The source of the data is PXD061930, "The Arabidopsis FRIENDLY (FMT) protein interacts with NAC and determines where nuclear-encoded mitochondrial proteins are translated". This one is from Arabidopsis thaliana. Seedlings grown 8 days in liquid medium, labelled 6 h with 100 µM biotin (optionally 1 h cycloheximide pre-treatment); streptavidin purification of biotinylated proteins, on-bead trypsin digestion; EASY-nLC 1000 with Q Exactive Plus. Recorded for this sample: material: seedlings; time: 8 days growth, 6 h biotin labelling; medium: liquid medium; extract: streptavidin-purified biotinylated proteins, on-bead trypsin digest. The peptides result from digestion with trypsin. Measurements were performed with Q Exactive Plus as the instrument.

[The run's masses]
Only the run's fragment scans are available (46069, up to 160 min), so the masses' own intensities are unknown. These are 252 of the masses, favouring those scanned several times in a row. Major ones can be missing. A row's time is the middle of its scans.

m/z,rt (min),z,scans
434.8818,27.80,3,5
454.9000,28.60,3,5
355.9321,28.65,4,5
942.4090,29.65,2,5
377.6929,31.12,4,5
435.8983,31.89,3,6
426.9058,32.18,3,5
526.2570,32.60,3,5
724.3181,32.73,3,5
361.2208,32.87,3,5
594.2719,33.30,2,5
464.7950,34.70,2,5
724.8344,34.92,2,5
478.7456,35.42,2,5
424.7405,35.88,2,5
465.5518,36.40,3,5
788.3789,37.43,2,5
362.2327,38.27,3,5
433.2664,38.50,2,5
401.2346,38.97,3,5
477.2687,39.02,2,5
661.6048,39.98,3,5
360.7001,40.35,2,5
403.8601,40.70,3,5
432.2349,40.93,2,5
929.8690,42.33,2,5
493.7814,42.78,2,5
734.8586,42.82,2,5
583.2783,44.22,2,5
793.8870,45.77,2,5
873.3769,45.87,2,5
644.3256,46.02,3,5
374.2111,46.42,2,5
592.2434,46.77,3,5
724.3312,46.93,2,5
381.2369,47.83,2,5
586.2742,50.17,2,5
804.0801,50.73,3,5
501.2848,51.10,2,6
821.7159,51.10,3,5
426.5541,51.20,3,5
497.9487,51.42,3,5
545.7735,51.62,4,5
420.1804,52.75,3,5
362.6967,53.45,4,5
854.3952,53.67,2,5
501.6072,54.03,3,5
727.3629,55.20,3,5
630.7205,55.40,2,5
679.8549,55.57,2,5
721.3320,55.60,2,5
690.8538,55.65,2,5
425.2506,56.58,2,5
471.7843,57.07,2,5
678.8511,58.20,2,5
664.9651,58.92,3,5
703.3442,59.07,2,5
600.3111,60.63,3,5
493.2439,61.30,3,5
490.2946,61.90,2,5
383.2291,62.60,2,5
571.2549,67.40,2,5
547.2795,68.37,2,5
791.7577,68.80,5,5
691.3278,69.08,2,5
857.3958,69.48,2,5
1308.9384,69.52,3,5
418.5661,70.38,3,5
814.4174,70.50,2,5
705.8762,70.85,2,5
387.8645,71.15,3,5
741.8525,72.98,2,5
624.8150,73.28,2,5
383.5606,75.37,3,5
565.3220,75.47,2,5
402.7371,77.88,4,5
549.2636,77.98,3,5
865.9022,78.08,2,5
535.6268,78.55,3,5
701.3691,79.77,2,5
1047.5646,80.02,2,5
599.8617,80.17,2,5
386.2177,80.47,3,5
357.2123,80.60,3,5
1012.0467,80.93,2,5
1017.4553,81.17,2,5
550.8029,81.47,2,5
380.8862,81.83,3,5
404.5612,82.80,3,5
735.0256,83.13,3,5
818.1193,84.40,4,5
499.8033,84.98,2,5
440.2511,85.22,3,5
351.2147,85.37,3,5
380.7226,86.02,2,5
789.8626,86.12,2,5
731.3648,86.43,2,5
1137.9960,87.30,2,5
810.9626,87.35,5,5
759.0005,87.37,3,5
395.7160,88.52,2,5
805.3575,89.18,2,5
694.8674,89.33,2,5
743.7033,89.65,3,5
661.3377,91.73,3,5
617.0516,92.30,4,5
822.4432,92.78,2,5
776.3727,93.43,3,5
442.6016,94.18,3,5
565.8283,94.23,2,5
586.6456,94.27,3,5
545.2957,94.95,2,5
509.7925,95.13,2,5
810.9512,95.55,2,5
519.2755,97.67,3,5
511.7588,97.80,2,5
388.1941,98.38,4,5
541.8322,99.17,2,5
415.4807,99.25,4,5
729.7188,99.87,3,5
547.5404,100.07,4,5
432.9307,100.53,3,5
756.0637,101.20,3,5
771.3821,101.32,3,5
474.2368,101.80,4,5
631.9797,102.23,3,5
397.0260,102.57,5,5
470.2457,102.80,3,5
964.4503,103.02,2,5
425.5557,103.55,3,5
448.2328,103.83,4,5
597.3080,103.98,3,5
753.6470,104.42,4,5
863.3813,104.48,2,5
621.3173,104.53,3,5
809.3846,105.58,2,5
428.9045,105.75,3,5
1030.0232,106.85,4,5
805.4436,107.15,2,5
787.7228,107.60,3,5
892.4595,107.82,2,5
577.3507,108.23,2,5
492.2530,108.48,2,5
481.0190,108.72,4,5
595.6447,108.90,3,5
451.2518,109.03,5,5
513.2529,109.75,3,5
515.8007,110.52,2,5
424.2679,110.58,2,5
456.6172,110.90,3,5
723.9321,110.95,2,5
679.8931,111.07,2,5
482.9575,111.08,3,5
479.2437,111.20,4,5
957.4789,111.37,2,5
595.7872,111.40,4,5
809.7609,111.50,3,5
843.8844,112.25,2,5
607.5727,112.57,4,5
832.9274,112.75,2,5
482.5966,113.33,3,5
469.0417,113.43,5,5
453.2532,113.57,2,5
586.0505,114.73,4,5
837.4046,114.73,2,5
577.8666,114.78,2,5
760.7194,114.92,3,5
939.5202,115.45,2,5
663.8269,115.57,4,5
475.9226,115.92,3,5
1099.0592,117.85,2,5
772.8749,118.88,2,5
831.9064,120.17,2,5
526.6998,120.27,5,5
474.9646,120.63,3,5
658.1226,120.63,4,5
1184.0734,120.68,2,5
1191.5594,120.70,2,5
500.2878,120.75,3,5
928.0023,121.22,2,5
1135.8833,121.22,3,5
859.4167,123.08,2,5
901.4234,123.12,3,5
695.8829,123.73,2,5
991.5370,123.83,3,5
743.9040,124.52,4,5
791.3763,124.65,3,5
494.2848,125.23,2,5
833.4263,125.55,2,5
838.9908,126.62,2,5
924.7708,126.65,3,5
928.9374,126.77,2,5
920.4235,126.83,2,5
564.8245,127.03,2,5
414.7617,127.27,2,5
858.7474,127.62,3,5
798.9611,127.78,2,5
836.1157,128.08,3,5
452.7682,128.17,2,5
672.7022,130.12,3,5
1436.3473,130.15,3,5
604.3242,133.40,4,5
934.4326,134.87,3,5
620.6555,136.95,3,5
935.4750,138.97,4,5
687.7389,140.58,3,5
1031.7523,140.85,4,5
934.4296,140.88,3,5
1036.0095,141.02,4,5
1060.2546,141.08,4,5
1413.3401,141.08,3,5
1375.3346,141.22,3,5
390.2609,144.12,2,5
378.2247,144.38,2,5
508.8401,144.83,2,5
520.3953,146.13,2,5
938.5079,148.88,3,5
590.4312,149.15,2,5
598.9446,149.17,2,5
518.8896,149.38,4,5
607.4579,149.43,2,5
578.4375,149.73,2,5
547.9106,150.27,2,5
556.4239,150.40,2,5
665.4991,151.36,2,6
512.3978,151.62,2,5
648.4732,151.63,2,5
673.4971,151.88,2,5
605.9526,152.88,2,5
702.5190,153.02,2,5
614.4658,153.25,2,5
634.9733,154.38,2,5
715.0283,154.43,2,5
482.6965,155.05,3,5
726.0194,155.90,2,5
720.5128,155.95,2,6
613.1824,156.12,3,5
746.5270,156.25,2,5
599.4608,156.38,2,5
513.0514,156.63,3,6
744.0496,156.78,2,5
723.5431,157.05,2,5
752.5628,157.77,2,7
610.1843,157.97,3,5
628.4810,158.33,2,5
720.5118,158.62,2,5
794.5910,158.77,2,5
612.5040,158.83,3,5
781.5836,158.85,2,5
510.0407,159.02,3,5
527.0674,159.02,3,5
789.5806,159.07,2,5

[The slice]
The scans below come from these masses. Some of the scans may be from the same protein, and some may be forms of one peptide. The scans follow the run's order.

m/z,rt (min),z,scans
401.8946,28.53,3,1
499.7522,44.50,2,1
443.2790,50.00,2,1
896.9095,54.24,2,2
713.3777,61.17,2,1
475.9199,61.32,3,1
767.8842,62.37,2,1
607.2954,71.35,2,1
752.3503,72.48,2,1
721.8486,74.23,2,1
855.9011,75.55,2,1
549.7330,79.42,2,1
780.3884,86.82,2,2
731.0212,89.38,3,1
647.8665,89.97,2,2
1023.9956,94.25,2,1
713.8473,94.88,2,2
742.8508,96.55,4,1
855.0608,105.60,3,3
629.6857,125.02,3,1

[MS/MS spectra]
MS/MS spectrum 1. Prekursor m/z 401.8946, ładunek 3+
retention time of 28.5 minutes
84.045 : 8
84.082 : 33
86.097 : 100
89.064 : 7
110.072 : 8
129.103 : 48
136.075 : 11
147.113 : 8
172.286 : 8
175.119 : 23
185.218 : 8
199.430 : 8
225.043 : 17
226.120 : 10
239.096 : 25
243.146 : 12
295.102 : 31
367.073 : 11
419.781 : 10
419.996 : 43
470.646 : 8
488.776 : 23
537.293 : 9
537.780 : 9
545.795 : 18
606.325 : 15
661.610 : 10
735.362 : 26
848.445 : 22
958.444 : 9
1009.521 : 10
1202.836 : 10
Best hit: none found

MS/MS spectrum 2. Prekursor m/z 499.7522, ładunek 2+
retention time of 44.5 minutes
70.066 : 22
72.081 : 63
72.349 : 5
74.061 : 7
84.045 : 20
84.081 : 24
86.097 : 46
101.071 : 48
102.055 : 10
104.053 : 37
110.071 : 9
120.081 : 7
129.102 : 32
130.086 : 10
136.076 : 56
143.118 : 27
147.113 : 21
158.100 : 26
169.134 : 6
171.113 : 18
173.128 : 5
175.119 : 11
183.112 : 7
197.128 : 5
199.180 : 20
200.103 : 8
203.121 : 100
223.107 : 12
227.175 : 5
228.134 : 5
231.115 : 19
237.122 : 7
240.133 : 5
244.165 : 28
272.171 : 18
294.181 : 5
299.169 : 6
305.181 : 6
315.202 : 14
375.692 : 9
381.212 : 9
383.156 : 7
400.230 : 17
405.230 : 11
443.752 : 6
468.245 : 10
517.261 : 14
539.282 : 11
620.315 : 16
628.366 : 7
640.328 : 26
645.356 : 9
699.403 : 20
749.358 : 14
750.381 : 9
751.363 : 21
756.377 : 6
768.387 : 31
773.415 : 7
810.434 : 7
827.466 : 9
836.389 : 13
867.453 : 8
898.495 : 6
Best hit: MVQTASSFK
Confidence: confident
Runners-up: none in contention
From: Outer envelope protein 61 (OEP61, B7ZWR6)
Peak labels: 72.08 (imm V); 74.06 (imm T); 84.05 (imm Q-NH3); 84.08 (imm K-NH3); 101.07 (imm Q); 104.05 (imm M); 120.08 (imm F); 129.10 (y1-H2O); 130.09 (y1-NH3); 147.11 (y1); 203.12 (a2); 231.12 (b2); 294.18 (y2); 375.69 (y7-H2O^2); 381.21 (y3); 468.25 (y4); 539.28 (y5); 640.33 (y6); 750.38 (y7-H2O); 751.36 (y7-NH3); 768.39 (y7); 867.45 (y8)
Further peaks fit a co-eluting peptide: VAQAEALAPK (2+), giving 171.11 (b2); 244.17 (y2); 299.17 (b3); 315.20 (y3); 628.37 (y6); 699.40 (y7); 827.47 (y8); 898.50 (y9)

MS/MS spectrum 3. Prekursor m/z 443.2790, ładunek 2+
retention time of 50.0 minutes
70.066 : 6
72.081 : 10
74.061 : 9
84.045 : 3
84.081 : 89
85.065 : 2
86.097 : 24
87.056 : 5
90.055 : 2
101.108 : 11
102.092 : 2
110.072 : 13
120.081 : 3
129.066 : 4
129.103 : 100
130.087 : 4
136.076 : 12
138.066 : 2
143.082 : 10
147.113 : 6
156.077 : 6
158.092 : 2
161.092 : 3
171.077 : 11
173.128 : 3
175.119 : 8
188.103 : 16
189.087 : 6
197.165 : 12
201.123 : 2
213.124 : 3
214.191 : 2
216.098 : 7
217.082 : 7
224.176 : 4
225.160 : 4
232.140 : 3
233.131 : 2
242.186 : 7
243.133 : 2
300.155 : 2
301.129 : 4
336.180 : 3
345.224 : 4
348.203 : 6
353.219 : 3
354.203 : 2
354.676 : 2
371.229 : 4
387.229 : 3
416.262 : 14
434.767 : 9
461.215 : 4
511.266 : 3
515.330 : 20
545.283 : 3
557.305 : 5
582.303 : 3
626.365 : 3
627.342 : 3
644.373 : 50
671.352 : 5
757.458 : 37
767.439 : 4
Best hit: KLEVALGR
Confidence: confident
Runners-up: none in contention
From: Varicose-related protein (VCR, Q9LTT9)
Peak labels: 72.08 (imm V); 84.05 (imm E-H2O); 84.08 (imm K-NH3); 86.10 (imm L/I); 101.11 (a1); 158.09 (y1-NH3); 175.12 (y1); 214.19 (a2); 224.18 (b2-H2O); 225.16 (b2-NH3); 232.14 (y2); 242.19 (b2); 300.16 (int EVA); 345.22 (y3); 353.22 (b3-H2O); 354.20 (b3-NH3); 371.23 (b3); 416.26 (y4); 434.77 (precursor-NH3^2); 515.33 (y5); 626.37 (y6-H2O); 627.34 (y6-NH3); 644.37 (y6); 757.46 (y7)

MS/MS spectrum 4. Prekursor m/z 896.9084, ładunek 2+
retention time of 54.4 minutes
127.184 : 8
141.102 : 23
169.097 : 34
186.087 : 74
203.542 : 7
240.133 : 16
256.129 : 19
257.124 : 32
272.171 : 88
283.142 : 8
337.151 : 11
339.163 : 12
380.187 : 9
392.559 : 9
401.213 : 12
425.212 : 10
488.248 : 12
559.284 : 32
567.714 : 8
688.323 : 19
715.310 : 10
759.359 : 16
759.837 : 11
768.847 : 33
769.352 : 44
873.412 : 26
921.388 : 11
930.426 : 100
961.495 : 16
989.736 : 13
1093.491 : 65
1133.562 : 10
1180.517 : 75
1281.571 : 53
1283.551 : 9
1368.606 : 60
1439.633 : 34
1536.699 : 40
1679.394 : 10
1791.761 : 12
Best hit: ANAPASTSYGNAEASEPR
Confidence: confident
Runners-up: none in contention
From: Outer envelope protein 61 (OEP61, B7ZWR6)
Peak labels: 141.10 (int AP-CO); 169.10 (int AP); 186.09 (b2); 240.13 (int APA); 256.13 (int PAS); 257.12 (b3); 272.17 (y2); 283.14 (int NAP); 337.15 (b4-NH3); 401.21 (y3); 425.21 (b5); 488.25 (y4); 559.28 (y5); 688.32 (y6); 759.36 (y7); 759.84 (y15-H2O^2); 768.85 (y15^2); 769.35 (y15^2 13C); 873.41 (y8); 930.43 (y9); 1093.49 (y10); 1180.52 (y11); 1281.57 (y12); 1368.61 (y13); 1439.63 (y14); 1536.70 (y15)

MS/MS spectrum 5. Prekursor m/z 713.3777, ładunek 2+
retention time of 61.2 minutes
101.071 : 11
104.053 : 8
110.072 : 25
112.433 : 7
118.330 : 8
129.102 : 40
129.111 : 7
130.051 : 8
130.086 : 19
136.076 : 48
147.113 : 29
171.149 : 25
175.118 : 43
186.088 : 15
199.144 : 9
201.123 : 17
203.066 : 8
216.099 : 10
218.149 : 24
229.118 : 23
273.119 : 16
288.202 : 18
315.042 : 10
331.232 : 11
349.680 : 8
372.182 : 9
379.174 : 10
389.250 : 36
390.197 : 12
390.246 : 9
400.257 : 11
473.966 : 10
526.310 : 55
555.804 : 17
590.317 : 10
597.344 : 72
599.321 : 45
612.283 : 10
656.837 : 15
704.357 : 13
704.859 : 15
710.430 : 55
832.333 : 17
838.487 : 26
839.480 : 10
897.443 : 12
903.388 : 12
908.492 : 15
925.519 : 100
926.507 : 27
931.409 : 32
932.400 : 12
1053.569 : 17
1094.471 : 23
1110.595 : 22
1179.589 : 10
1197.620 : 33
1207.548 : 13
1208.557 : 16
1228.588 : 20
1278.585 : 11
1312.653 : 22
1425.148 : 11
Best hit: IDSGQSQLAHTLR
Confidence: confident
Runners-up: none in contention
From: Varicose-related protein (VCR, Q9LTT9)
Peak labels: 101.07 (imm Q); 110.07 (imm H); 175.12 (y1); 186.09 (int GQ); 201.12 (a2); 203.07 (int DS); 216.10 (int QS); 229.12 (b2); 273.12 (int SGQ); 288.20 (y2); 389.25 (y3); 526.31 (y4); 555.80 (y10^2); 590.32 (y11-H2O^2); 597.34 (y5); 599.32 (y11^2); 656.84 (y12^2); 704.86 (precursor-NH3^2); 710.43 (y6); 838.49 (y7); 908.49 (y8-NH3); 925.52 (y8); 1053.57 (y9); 1110.60 (y10); 1197.62 (y11); 1312.65 (y12)

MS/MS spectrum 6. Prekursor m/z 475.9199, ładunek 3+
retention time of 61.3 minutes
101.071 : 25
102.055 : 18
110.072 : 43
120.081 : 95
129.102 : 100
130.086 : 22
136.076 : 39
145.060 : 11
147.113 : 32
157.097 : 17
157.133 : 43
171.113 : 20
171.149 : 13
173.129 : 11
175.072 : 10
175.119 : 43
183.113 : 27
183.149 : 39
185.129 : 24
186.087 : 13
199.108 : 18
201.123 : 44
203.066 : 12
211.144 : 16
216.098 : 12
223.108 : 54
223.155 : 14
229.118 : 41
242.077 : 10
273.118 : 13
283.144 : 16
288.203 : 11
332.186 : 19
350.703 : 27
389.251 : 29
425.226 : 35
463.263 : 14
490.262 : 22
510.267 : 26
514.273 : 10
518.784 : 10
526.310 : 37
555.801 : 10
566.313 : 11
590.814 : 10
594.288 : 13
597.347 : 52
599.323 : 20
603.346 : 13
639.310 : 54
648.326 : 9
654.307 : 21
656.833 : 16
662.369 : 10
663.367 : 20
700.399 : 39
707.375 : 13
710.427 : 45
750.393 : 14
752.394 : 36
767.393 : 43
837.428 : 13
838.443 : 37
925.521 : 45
Same neutral mass as scan 5, in a different charge state and at about the same time. Shared peaks include scan 5's y3, y4, y5, y6, y8, y10^2, y11^2 and y12^2.
Best hit: IDSGQSQLAHTLR
Confidence: confident
Runners-up: none in contention
From: Varicose-related protein (VCR, Q9LTT9)
Peak labels: 101.07 (imm Q); 110.07 (imm H); 175.12 (y1); 201.12 (a2); 229.12 (b2); 273.12 (int SGQ); 288.20 (y2); 389.25 (y3); 463.26 (y8^2); 518.78 (y9-NH3^2); 526.31 (y4); 555.80 (y10^2); 597.35 (y5); 599.32 (y11^2); 648.33 (y12-NH3^2); 656.83 (y12^2); 710.43 (y6); 925.52 (y8)

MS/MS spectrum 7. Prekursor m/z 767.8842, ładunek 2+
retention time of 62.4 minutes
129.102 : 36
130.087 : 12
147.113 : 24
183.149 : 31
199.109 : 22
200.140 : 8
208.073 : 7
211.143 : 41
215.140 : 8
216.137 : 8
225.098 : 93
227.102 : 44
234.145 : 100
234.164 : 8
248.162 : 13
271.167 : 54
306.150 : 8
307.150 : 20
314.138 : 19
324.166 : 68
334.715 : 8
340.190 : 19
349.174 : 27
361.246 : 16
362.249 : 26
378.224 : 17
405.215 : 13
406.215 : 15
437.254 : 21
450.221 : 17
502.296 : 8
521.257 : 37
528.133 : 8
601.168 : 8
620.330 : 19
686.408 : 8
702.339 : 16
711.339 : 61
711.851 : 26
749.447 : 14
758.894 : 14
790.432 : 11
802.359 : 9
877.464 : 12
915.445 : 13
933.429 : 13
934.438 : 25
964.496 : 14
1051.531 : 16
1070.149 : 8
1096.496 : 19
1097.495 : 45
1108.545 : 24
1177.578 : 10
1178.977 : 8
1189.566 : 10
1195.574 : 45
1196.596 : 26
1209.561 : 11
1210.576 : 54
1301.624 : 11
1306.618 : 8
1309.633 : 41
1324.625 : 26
Best hit: LPESGSSSGLVATN(+0.98)SK
Confidence: confident
Runners-up: none in contention
From: Varicose-related protein (VCR, Q9LTT9)
Peak labels: 129.10 (y1-H2O); 130.09 (y1-NH3); 147.11 (y1); 183.15 (a2); 199.11 (int PE-CO); 211.14 (b2); 216.14 (y2-H2O); 227.10 (int PE); 234.15 (y2); 314.14 (int PES); 340.19 (b3); 349.17 (y3); 450.22 (y4); 521.26 (y5); 620.33 (y6); 702.34 (y15-H2O^2); 711.34 (y15^2); 790.43 (y8); 802.36 (b9); 877.46 (y9); 915.45 (b10); 964.50 (y10); 1051.53 (y11); 1108.55 (y12); 1177.58 (y13-H2O); 1195.57 (y13); 1301.62 (b14); 1306.62 (y14-H2O); 1324.63 (y14)

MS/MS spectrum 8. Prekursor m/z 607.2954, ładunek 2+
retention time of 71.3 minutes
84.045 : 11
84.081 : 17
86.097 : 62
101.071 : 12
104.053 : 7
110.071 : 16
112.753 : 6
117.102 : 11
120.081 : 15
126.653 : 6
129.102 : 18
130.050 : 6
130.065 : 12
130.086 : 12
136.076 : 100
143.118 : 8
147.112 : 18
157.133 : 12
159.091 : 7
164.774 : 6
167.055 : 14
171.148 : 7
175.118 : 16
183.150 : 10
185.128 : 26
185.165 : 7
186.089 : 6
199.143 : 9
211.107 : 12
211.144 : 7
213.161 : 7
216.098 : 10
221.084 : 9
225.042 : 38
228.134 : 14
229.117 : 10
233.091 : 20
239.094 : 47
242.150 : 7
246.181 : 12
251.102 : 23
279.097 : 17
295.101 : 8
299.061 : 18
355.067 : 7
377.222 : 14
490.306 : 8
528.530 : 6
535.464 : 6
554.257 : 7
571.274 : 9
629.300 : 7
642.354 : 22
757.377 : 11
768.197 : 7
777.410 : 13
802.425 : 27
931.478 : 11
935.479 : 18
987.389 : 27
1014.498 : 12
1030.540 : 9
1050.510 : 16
Best hit: YDGTDTAIMVK
Confidence: probable
Runners-up: none in contention
From: 5-oxoprolinase 1 (OXP1, Q9FIZ7)
Peak labels: 84.08 (imm K-NH3); 86.10 (imm L/I); 104.05 (imm M); 129.10 (y1-H2O); 130.09 (y1-NH3); 136.08 (imm Y); 147.11 (y1); 246.18 (y2); 251.10 (a2); 279.10 (b2); 377.22 (y3); 490.31 (y4); 777.41 (y7); 935.48 (y9); 1050.51 (y10)

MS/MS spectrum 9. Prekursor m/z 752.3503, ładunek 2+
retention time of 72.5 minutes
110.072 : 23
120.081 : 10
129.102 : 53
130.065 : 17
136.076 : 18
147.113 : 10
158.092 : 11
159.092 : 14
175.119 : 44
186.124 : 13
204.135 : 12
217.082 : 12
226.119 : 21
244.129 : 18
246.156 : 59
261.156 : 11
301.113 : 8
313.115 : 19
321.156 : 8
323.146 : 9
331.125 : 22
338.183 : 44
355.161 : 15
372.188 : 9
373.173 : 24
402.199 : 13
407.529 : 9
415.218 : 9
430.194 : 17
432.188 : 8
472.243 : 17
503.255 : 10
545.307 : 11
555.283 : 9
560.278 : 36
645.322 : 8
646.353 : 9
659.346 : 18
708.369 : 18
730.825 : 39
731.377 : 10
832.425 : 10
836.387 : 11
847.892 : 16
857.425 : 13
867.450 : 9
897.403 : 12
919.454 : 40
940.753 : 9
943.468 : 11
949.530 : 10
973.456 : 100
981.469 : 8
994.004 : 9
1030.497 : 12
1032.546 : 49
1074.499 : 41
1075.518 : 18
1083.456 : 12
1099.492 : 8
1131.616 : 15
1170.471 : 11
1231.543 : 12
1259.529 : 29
Best hit: DTNVTPDDDVSGIR
Confidence: probable
Runners-up: none in contention
From: Varicose-related protein (VCR, Q9LTT9)
Peak labels: 158.09 (y1-NH3); 175.12 (y1); 217.08 (b2); 313.12 (b3-H2O); 331.13 (b3); 372.19 (y7-H2O^2); 402.20 (a4); 430.19 (b4); 646.35 (y6); 973.46 (y9); 1074.50 (y10)
Further peaks fit a co-eluting peptide: DKEVISTWGVQNK (2+), giving 147.11 (y1); 244.13 (b2); 261.16 (y2); 373.17 (b3); 472.24 (b4); 545.31 (y5); 1032.55 (y9); 1131.62 (y10)

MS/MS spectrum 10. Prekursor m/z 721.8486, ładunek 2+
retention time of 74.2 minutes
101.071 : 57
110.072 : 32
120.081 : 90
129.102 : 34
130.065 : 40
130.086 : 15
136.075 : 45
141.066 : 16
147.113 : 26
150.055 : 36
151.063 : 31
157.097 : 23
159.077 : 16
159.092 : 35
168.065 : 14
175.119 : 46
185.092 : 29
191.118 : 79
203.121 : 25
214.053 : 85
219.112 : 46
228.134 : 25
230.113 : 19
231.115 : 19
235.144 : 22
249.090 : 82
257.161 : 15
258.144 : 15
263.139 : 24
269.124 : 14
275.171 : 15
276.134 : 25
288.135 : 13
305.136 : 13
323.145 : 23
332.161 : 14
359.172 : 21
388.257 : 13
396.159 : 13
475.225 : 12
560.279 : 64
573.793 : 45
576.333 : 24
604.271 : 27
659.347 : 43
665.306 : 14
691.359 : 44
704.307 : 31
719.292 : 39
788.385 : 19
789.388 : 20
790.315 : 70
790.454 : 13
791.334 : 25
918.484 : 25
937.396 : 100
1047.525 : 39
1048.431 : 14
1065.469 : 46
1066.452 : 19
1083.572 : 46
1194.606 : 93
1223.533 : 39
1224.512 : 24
Best hit: TM(+15.99)FEQVDSTLQK
Confidence: confident
Runners-up: none in contention
From: Varicose-related protein (VCR, Q9LTT9)
Peak labels: 101.07 (imm Q); 120.08 (imm F); 129.10 (y1-H2O); 130.09 (y1-NH3); 147.11 (y1); 185.09 (b2-CH4SO); 249.09 (b2); 257.16 (y2-H2O); 258.14 (y2-NH3); 275.17 (y2); 332.16 (b3-CH4SO); 388.26 (y3); 396.16 (b3); 576.33 (y5); 691.36 (y6); 918.48 (y8); 1047.53 (y9); 1194.61 (y10)
Further peaks fit a co-eluting peptide: AFGTQFADENGER (2+), giving 175.12 (y1); 219.11 (b2); 276.13 (b3); 475.23 (y4); 604.27 (y5); 719.29 (y6); 937.40 (y8); 1223.53 (y11)

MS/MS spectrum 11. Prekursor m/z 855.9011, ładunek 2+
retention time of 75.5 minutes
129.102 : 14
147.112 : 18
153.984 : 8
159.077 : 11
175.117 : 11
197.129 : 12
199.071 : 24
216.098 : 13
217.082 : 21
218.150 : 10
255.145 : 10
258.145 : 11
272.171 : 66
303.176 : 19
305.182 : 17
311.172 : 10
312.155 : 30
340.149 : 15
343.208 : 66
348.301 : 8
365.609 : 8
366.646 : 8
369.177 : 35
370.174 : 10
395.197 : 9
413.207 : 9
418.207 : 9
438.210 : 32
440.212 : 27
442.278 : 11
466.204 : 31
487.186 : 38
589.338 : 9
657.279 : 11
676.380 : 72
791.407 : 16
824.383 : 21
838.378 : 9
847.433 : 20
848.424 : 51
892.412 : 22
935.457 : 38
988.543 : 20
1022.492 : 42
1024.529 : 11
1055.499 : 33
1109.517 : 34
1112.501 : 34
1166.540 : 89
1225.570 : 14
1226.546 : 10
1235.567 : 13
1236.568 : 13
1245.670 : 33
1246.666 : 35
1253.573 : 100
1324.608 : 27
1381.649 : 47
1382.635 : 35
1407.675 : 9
Best hit: ESLGASGSSSGN(+0.98)SFVAPR
Confidence: confident
Runners-up: none in contention
From: Outer envelope protein 61 (OEP61, B7ZWR6)
Peak labels: 159.08 (int AS); 175.12 (y1); 199.07 (b2-H2O); 216.10 (int GAS); 217.08 (b2); 255.15 (y2-NH3); 258.15 (int SLG); 272.17 (y2); 312.16 (b3-H2O); 343.21 (y3); 369.18 (b4-H2O); 440.21 (b5-H2O); 442.28 (y4); 589.34 (y5); 676.38 (y6); 791.41 (y7); 848.42 (y8); 935.46 (y9); 1022.49 (y10); 1109.52 (y11); 1166.54 (y12); 1235.57 (y13-H2O); 1236.57 (y13-H2O 13C); 1253.57 (y13); 1324.61 (y14); 1381.65 (y15)

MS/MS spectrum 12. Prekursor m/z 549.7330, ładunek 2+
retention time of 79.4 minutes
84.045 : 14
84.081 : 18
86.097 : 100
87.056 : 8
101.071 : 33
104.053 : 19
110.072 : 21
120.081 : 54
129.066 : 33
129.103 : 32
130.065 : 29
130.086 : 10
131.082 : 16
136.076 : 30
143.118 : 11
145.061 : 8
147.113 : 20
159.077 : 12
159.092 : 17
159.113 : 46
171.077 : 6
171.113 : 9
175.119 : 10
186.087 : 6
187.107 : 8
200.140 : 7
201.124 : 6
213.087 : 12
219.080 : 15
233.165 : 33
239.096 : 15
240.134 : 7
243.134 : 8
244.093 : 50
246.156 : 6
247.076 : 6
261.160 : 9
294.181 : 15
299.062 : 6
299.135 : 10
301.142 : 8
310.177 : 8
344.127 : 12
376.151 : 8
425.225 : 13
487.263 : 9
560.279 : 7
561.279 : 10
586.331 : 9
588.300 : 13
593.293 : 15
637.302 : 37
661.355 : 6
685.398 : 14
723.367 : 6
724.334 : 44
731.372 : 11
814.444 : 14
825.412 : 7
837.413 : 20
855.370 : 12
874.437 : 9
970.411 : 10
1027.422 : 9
Best hit: AGDMSPDMFK
Confidence: confident
Runners-up: none in contention
From: Outer envelope protein 61 (OEP61, B7ZWR6)
Peak labels: 84.08 (imm K-NH3); 101.07 (a2); 104.05 (imm M); 120.08 (imm F); 129.07 (b2); 129.10 (y1-H2O); 130.09 (y1-NH3); 147.11 (y1); 244.09 (b3); 294.18 (y2); 344.13 (int PDM); 425.23 (y3); 637.30 (y5); 724.33 (y6); 855.37 (y7); 970.41 (y8); 1027.42 (y9)

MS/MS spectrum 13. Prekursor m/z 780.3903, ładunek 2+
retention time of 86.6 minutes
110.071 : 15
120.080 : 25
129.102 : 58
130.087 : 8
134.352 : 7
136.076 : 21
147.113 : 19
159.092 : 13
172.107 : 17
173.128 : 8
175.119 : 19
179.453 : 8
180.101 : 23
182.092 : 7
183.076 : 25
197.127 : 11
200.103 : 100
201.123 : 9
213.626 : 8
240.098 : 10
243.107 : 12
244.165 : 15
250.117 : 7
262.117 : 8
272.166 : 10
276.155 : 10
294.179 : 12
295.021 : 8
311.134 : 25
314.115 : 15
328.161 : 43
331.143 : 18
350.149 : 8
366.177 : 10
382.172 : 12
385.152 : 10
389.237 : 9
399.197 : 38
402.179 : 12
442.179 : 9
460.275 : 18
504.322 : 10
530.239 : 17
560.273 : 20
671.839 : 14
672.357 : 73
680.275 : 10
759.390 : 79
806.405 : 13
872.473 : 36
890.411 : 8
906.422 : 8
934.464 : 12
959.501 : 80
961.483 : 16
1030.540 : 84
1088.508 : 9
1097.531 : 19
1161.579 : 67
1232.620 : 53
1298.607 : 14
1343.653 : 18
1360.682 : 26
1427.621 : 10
Best hit: AQQAMASLSPDALEK
Confidence: confident
Runners-up: none in contention
From: Outer envelope protein 61 (OEP61, B7ZWR6)
Peak labels: 129.10 (y1-H2O); 130.09 (y1-NH3); 147.11 (y1); 172.11 (a2); 173.13 (int SL-CO); 182.09 (b2-H2O); 183.08 (b2-NH3); 200.10 (b2); 201.12 (int SL); 276.16 (y2); 311.13 (b3-NH3); 328.16 (b3); 331.14 (int QAM); 382.17 (b4-NH3); 389.24 (y3); 399.20 (b4); 402.18 (int QAMA); 460.28 (y4); 530.24 (b5); 671.84 (y13-H2O^2); 672.36 (y6); 759.39 (y7); 872.47 (y8); 959.50 (y9); 1030.54 (y10); 1161.58 (y11); 1232.62 (y12); 1343.65 (y13-NH3); 1360.68 (y13)

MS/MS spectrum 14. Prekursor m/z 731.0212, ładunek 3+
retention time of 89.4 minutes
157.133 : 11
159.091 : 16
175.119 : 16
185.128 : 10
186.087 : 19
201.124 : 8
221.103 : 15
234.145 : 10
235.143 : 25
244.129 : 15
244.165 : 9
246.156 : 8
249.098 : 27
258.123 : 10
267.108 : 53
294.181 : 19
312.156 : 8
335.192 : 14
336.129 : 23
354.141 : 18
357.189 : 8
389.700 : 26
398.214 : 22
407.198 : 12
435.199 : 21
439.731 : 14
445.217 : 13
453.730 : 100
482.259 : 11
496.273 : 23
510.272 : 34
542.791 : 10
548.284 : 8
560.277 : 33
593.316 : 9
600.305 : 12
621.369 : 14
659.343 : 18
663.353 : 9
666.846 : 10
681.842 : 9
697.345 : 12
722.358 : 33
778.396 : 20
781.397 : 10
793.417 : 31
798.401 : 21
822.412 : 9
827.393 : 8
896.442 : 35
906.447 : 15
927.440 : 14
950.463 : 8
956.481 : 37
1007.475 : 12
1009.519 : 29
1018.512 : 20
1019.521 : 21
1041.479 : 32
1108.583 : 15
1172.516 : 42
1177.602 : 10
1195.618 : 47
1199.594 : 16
Best hit: ALRDHGQQIMNETTNFTSK
Confidence: confident
Runners-up: none in contention
From: Varicose-related protein (VCR, Q9LTT9)
Peak labels: 157.13 (a2); 185.13 (b2); 234.15 (y2); 335.19 (y3); 389.70 (b7^2); 445.22 (b8-NH3^2); 453.73 (b8^2); 482.26 (y4); 510.27 (b9^2); 593.32 (b5); 697.35 (y6); 778.40 (b7); 798.40 (y7); 906.45 (b8); 927.44 (y8); 1019.52 (b9); 1041.48 (y9); 1172.52 (y10)

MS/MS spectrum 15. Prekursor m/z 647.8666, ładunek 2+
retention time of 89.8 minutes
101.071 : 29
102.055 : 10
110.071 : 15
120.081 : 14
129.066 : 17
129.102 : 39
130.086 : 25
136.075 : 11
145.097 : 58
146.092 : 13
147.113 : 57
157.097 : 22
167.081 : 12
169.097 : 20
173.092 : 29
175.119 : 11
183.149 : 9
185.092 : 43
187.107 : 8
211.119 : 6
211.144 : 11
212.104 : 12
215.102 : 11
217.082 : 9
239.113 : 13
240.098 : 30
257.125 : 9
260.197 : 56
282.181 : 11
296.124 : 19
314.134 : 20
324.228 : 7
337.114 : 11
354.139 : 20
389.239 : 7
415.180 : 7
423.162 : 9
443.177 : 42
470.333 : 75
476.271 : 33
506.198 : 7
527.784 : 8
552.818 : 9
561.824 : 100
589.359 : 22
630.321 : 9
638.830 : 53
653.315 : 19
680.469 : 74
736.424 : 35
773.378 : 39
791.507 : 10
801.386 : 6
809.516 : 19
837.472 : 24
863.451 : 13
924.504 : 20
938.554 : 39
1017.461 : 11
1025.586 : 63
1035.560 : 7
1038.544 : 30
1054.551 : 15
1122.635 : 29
Best hit: TAPSEEPIPILK
Confidence: confident
Runners-up: none in contention
From: hypothetical protein (AXX17_At5g56720, A0A178UDG0)
Peak labels: 102.06 (imm E); 129.10 (y1-H2O); 130.09 (y1-NH3); 145.10 (a2); 147.11 (y1); 157.10 (int PS-CO); 167.08 (int PS-H2O); 169.10 (int AP); 173.09 (b2); 183.15 (int PI-CO); 185.09 (int PS); 211.14 (int PI); 217.08 (int SE); 260.20 (y2); 296.12 (int PSE-H2O); 314.13 (int PSE); 324.23 (int IPI); 443.18 (int PSEE); 470.33 (y4); 552.82 (y10-H2O^2); 561.82 (y10^2); 653.32 (int PSEEPI); 680.47 (y6); 791.51 (y7-H2O); 809.52 (y7); 938.55 (y8); 1025.59 (y9); 1122.64 (y10)
Further peaks fit a co-eluting peptide: QQNSTFLSELK (2+), giving 257.13 (b2); 389.24 (y3); 476.27 (y4); 589.36 (y5); 736.42 (y6); 837.47 (y7); 924.50 (y8); 1038.54 (y9)

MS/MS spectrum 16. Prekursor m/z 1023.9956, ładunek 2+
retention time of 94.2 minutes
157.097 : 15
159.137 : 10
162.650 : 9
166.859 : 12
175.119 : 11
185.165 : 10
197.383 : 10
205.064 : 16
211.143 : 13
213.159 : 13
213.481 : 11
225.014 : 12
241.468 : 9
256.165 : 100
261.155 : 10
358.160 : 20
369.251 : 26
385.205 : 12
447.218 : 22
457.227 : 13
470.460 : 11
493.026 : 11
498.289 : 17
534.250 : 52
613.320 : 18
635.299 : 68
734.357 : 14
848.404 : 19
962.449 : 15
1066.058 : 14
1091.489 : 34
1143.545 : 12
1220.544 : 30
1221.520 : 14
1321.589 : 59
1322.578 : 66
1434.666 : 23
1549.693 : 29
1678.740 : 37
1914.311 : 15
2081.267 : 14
Best hit: GVVIEDITEENNVTSGENK
Confidence: confident
Runners-up: none in contention
From: Outer envelope protein 61 (OEP61, B7ZWR6)
Peak labels: 157.10 (b2); 185.17 (int VI-CO); 213.16 (int VI); 256.17 (b3); 261.16 (y2); 358.16 (int IED); 369.25 (b4); 447.22 (y4); 457.23 (int VIED); 498.29 (b5); 534.25 (y5); 613.32 (b6); 635.30 (y6); 734.36 (y7); 848.40 (y8); 962.45 (y9); 1091.49 (y10); 1220.54 (y11); 1321.59 (y12); 1434.67 (y13); 1549.69 (y14); 1678.74 (y15)

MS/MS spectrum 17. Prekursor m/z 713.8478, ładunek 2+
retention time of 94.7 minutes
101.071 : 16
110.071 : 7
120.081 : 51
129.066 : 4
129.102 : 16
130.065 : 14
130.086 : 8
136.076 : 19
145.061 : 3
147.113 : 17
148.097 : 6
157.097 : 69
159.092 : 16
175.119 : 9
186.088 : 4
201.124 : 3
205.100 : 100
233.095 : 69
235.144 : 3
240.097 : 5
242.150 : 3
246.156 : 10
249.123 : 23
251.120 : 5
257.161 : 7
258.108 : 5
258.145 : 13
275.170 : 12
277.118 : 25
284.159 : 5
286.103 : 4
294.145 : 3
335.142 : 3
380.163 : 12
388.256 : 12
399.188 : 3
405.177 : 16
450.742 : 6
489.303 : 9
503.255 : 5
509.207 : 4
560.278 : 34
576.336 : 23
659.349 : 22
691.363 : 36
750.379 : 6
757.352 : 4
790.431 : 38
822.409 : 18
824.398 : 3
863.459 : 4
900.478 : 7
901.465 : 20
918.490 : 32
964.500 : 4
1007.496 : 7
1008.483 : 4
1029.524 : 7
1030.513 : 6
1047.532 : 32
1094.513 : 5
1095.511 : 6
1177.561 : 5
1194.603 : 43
Relative to scan 10, this peptide measures about 16.00 Da lighter. Shared peaks include that scan's y1, y2, y3, y5, y6, y8, y9 and y10. Shifted by that mass: scan 10's b2 to 233.10, b3 to 380.16.
Best hit: TMFEQVDSTLQK
Confidence: confident
Runners-up: none in contention
From: Varicose-related protein (VCR, Q9LTT9)
Peak labels: 101.07 (imm Q); 120.08 (imm F); 129.10 (y1-H2O); 130.09 (y1-NH3); 147.11 (y1); 205.10 (a2); 233.10 (b2); 240.10 (int EQ-H2O); 242.15 (int LQ); 249.12 (int FE-CO); 257.16 (y2-H2O); 258.11 (int EQ); 258.15 (y2-NH3); 275.17 (y2); 277.12 (int FE); 380.16 (b3); 388.26 (y3); 405.18 (int FEQ); 450.74 (y8-H2O^2); 489.30 (y4); 509.21 (b4); 576.34 (y5); 691.36 (y6); 790.43 (y7); 900.48 (y8-H2O); 901.47 (y8-NH3); 918.49 (y8); 1029.52 (y9-H2O); 1030.51 (y9-NH3); 1047.53 (y9); 1194.60 (y10)

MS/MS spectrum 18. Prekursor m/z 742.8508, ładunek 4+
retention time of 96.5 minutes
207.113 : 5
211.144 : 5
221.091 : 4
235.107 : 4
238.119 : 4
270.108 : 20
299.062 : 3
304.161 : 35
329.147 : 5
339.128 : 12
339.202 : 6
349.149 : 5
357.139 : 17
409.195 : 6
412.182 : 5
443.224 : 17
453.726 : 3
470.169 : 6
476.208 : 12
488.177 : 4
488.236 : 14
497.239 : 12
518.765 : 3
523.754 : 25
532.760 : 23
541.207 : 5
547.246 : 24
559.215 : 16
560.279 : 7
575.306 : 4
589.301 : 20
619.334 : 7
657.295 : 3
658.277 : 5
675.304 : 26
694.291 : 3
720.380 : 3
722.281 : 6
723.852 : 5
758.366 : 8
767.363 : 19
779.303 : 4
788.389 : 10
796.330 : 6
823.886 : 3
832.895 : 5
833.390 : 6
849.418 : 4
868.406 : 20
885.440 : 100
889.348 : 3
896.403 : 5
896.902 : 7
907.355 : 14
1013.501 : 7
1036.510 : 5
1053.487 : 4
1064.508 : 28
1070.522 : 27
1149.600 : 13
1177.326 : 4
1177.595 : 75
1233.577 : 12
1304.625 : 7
Best hit: DRHPITEGSAIPGDSMAYGQPLQAGDER
Confidence: confident
Runners-up: none in contention
From: Varicose-related protein (VCR, Q9LTT9)
Peak labels: 207.11 (b5^3); 211.14 (int PI); 221.09 (int YG); 235.11 (int AY); 270.11 (int PGD); 304.16 (y2); 329.15 (y6-H2O^2); 339.20 (int QPL); 349.15 (int YGQ); 357.14 (int PGDS); 409.20 (b3); 443.22 (y8^2); 453.73 (b8^2); 476.21 (y4); 488.18 (int PGDSM); 488.24 (b4-H2O); 497.24 (b9^2); 523.75 (b10-H2O^2); 532.76 (b10^2); 547.25 (y5); 559.22 (int PGDSMA); 589.30 (b11^2); 619.33 (b5); 657.30 (y6-H2O); 658.28 (y6-NH3); 675.30 (y6); 720.38 (b6); 723.85 (b14^2); 758.37 (b15-H2O^2); 767.36 (b15^2); 788.39 (y7); 823.89 (b16-H2O^2); 832.90 (b16^2); 833.39 (b16^2 13C); 849.42 (b7); 868.41 (b17^2); 885.44 (y8); 896.40 (y17^2); 896.90 (y17^2 13C); 1013.50 (y9); 1036.51 (a10); 1053.49 (y10-NH3); 1064.51 (b10); 1070.52 (y10); 1149.60 (a11); 1177.60 (b11); 1233.58 (y11); 1304.63 (y12)

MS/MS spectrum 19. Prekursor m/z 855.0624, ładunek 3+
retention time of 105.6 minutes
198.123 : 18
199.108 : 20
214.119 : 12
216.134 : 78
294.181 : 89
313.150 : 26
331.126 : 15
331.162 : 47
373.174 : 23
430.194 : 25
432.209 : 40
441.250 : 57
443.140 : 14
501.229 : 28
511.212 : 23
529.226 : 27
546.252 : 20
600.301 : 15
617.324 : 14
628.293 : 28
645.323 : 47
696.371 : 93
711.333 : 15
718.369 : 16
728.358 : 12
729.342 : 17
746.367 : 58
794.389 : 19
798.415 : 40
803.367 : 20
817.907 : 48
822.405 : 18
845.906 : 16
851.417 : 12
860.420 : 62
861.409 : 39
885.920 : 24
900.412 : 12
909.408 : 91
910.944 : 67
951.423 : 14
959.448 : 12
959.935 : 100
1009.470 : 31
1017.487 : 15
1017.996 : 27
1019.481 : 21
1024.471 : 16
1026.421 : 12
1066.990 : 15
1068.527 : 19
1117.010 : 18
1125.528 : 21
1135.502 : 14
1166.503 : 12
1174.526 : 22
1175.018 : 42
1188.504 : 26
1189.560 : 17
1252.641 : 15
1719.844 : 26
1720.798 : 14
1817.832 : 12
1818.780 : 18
Best hit: SKDTNVTPDDDVSGIRS(+79.97)PSAFFK
Confidence: probable
Runners-up: SKDTNVTPDDDVS(+79.97)GIRSPSAFFK (unlikely)
From: Varicose-related protein (VCR, Q9LTT9)
Peak labels for the first candidate: 198.12 (b2-H2O); 199.11 (b2-NH3); 214.12 (int NV); 216.13 (b2); 294.18 (y2); 313.15 (b3-H2O); 331.13 (int DTN); 331.16 (b3); 430.19 (int DTNV); 432.21 (b4); 441.25 (y3); 443.14 (int PDDD); 501.23 (y8-H2O^2); 529.23 (b5-NH3); 546.25 (b5); 617.32 (a6); 628.29 (b6-NH3); 645.32 (b6); 696.37 (y6); 718.37 (a7); 728.36 (b7-H2O); 729.34 (b7-NH3); 746.37 (b7); 803.37 (y14^2); 822.41 (precursor-H3PO4^3); 860.42 (y16-H3PO4^2); 900.41 (y16-H2O^2); 909.41 (y16^2); 910.94 (y17-H3PO4^2); 951.42 (y17-NH3^2); 959.94 (y17^2); 1009.47 (y18^2); 1019.48 (y8); 1117.01 (y20^2); 1125.53 (y21-H3PO4^2); 1135.50 (b21^2); 1174.53 (y21^2); 1175.02 (y21^2 13C); 1188.50 (b11); 1719.84 (y16-H3PO4)

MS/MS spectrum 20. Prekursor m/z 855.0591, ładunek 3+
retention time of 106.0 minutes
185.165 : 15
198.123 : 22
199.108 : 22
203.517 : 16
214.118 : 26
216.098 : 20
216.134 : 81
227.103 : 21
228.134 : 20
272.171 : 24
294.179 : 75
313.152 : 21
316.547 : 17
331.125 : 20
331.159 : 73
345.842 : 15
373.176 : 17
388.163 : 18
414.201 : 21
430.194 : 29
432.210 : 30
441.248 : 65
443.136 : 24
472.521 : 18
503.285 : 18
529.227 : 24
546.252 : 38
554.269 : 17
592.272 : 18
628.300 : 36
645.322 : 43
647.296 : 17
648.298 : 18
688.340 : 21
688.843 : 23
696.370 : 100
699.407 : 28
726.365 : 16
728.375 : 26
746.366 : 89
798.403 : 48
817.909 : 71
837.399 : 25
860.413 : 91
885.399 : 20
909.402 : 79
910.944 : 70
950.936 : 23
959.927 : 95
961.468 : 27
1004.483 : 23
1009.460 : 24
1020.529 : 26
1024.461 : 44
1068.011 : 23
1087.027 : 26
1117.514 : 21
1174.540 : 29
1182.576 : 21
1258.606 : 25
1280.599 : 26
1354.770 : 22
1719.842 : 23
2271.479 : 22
Same precursor as scan 19 and at about the same time. Recurring here: that scan's b7, y2, y3, y6, y16^2, y17^2, y18^2 and y21^2.
Best hit: SKDTNVTPDDDVSGIRS(+79.97)PSAFFK
Confidence: likely
Runners-up: SKDTNVTPDDDVS(+79.97)GIRSPSAFFK (unlikely)
From: Varicose-related protein (VCR, Q9LTT9)
Peak labels for the first candidate: 198.12 (b2-H2O); 199.11 (b2-NH3); 214.12 (int NV); 216.10 (int TN); 216.13 (b2); 294.18 (y2); 313.15 (b3-H2O); 331.13 (int DTN); 331.16 (b3); 414.20 (b4-H2O); 430.19 (int DTNV); 432.21 (b4); 441.25 (y3); 443.14 (int PDDD); 529.23 (b5-NH3); 546.25 (b5); 628.30 (b6-NH3); 645.32 (b6); 688.34 (y12^2); 688.84 (y12^2 13C); 696.37 (y6); 746.37 (b7); 860.41 (y16-H3PO4^2); 909.40 (y16^2); 910.94 (y17-H3PO4^2); 950.94 (y17-H2O^2); 959.93 (y17^2); 1009.46 (y18^2); 1068.01 (y20-H3PO4^2); 1174.54 (y21^2); 1258.61 (y11-H2O); 1719.84 (y16-H3PO4)

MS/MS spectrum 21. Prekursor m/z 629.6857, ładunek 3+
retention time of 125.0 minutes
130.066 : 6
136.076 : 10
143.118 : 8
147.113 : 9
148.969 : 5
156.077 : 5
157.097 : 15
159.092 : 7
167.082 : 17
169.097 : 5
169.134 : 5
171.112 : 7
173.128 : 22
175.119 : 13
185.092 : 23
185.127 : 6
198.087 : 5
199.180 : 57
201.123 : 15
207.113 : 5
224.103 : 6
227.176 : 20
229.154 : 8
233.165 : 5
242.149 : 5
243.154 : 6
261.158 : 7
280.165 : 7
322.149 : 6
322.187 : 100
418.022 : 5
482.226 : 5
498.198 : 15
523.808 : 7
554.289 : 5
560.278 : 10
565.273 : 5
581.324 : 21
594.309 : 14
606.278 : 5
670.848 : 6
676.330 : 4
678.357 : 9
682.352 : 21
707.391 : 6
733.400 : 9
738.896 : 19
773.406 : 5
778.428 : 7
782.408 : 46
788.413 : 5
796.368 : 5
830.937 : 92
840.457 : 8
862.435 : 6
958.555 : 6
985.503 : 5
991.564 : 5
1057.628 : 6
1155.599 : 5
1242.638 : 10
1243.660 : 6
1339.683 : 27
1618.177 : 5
Best hit: ILPSLSDDRLVIQDFR
Confidence: confident
Runners-up: none in contention
From: Serine/threonine-protein kinase VIK (VIK, Q9XI87)
Peak labels: 157.10 (int PS-CO); 167.08 (int PS-H2O); 173.13 (int SL-CO); 175.12 (y1); 185.09 (int PS); 199.18 (a2); 201.12 (int SL); 227.18 (b2); 242.15 (int IQ); 322.19 (y2); 523.81 (y8^2); 565.27 (y4); 581.32 (y9^2); 678.36 (y5); 682.35 (y11^2); 738.90 (y12^2); 773.41 (y13-H2O^2); 782.41 (y13^2); 830.94 (y14^2)

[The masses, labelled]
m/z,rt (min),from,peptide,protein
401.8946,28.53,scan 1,not assigned,-
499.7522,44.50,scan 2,MVQTASSFK,OEP61
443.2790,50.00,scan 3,KLEVALGR,VCR
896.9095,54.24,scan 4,ANAPASTSYGNAEASEPR,OEP61
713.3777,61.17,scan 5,IDSGQSQLAHTLR,VCR
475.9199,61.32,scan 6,IDSGQSQLAHTLR,VCR
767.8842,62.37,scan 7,LPESGSSSGLVATN(+0.98)SK,VCR
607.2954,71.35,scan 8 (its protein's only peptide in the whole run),YDGTDTAIMVK,OXP1 (rests on one peptide)
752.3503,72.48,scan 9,DTNVTPDDDVSGIR,VCR
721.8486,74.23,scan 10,TM(+15.99)FEQVDSTLQK,VCR
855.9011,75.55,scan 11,ESLGASGSSSGN(+0.98)SFVAPR,OEP61
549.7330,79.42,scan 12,AGDMSPDMFK,OEP61
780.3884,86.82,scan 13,AQQAMASLSPDALEK,OEP61
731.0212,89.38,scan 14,ALRDHGQQIMNETTNFTSK,VCR
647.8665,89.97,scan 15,TAPSEEPIPILK,hypothetical protein (A0A178UDG0)
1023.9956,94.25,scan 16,GVVIEDITEENNVTSGENK,OEP61
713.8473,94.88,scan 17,TMFEQVDSTLQK,VCR
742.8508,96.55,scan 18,DRHPITEGSAIPGDSMAYGQPLQAGDER,VCR
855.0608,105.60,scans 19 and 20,SKDTNVTPDDDVSGIRS(+79.97)PSAFFK (site uncertain),VCR
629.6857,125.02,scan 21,ILPSLSDDRLVIQDFR,VIK

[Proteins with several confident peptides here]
- Scans 2, 4, 11, 12, 13 and 16: 6 peptides of Outer envelope protein 61 (OEP61, B7ZWR6). These scans cover residues 238-256, 309-318, 335-343, 393-428 and 491-505 of its 554 residues.
- Scans 3, 5, 6, 7, 9, 10, 14, 17, 18, 19 and 20: 8 peptides of Varicose-related protein (VCR, Q9LTT9). These scans cover residues 708-730, 824-851, 862-877, 958-965, 992-1010, 1113-1124 and 1137-1149 of its 1340 residues.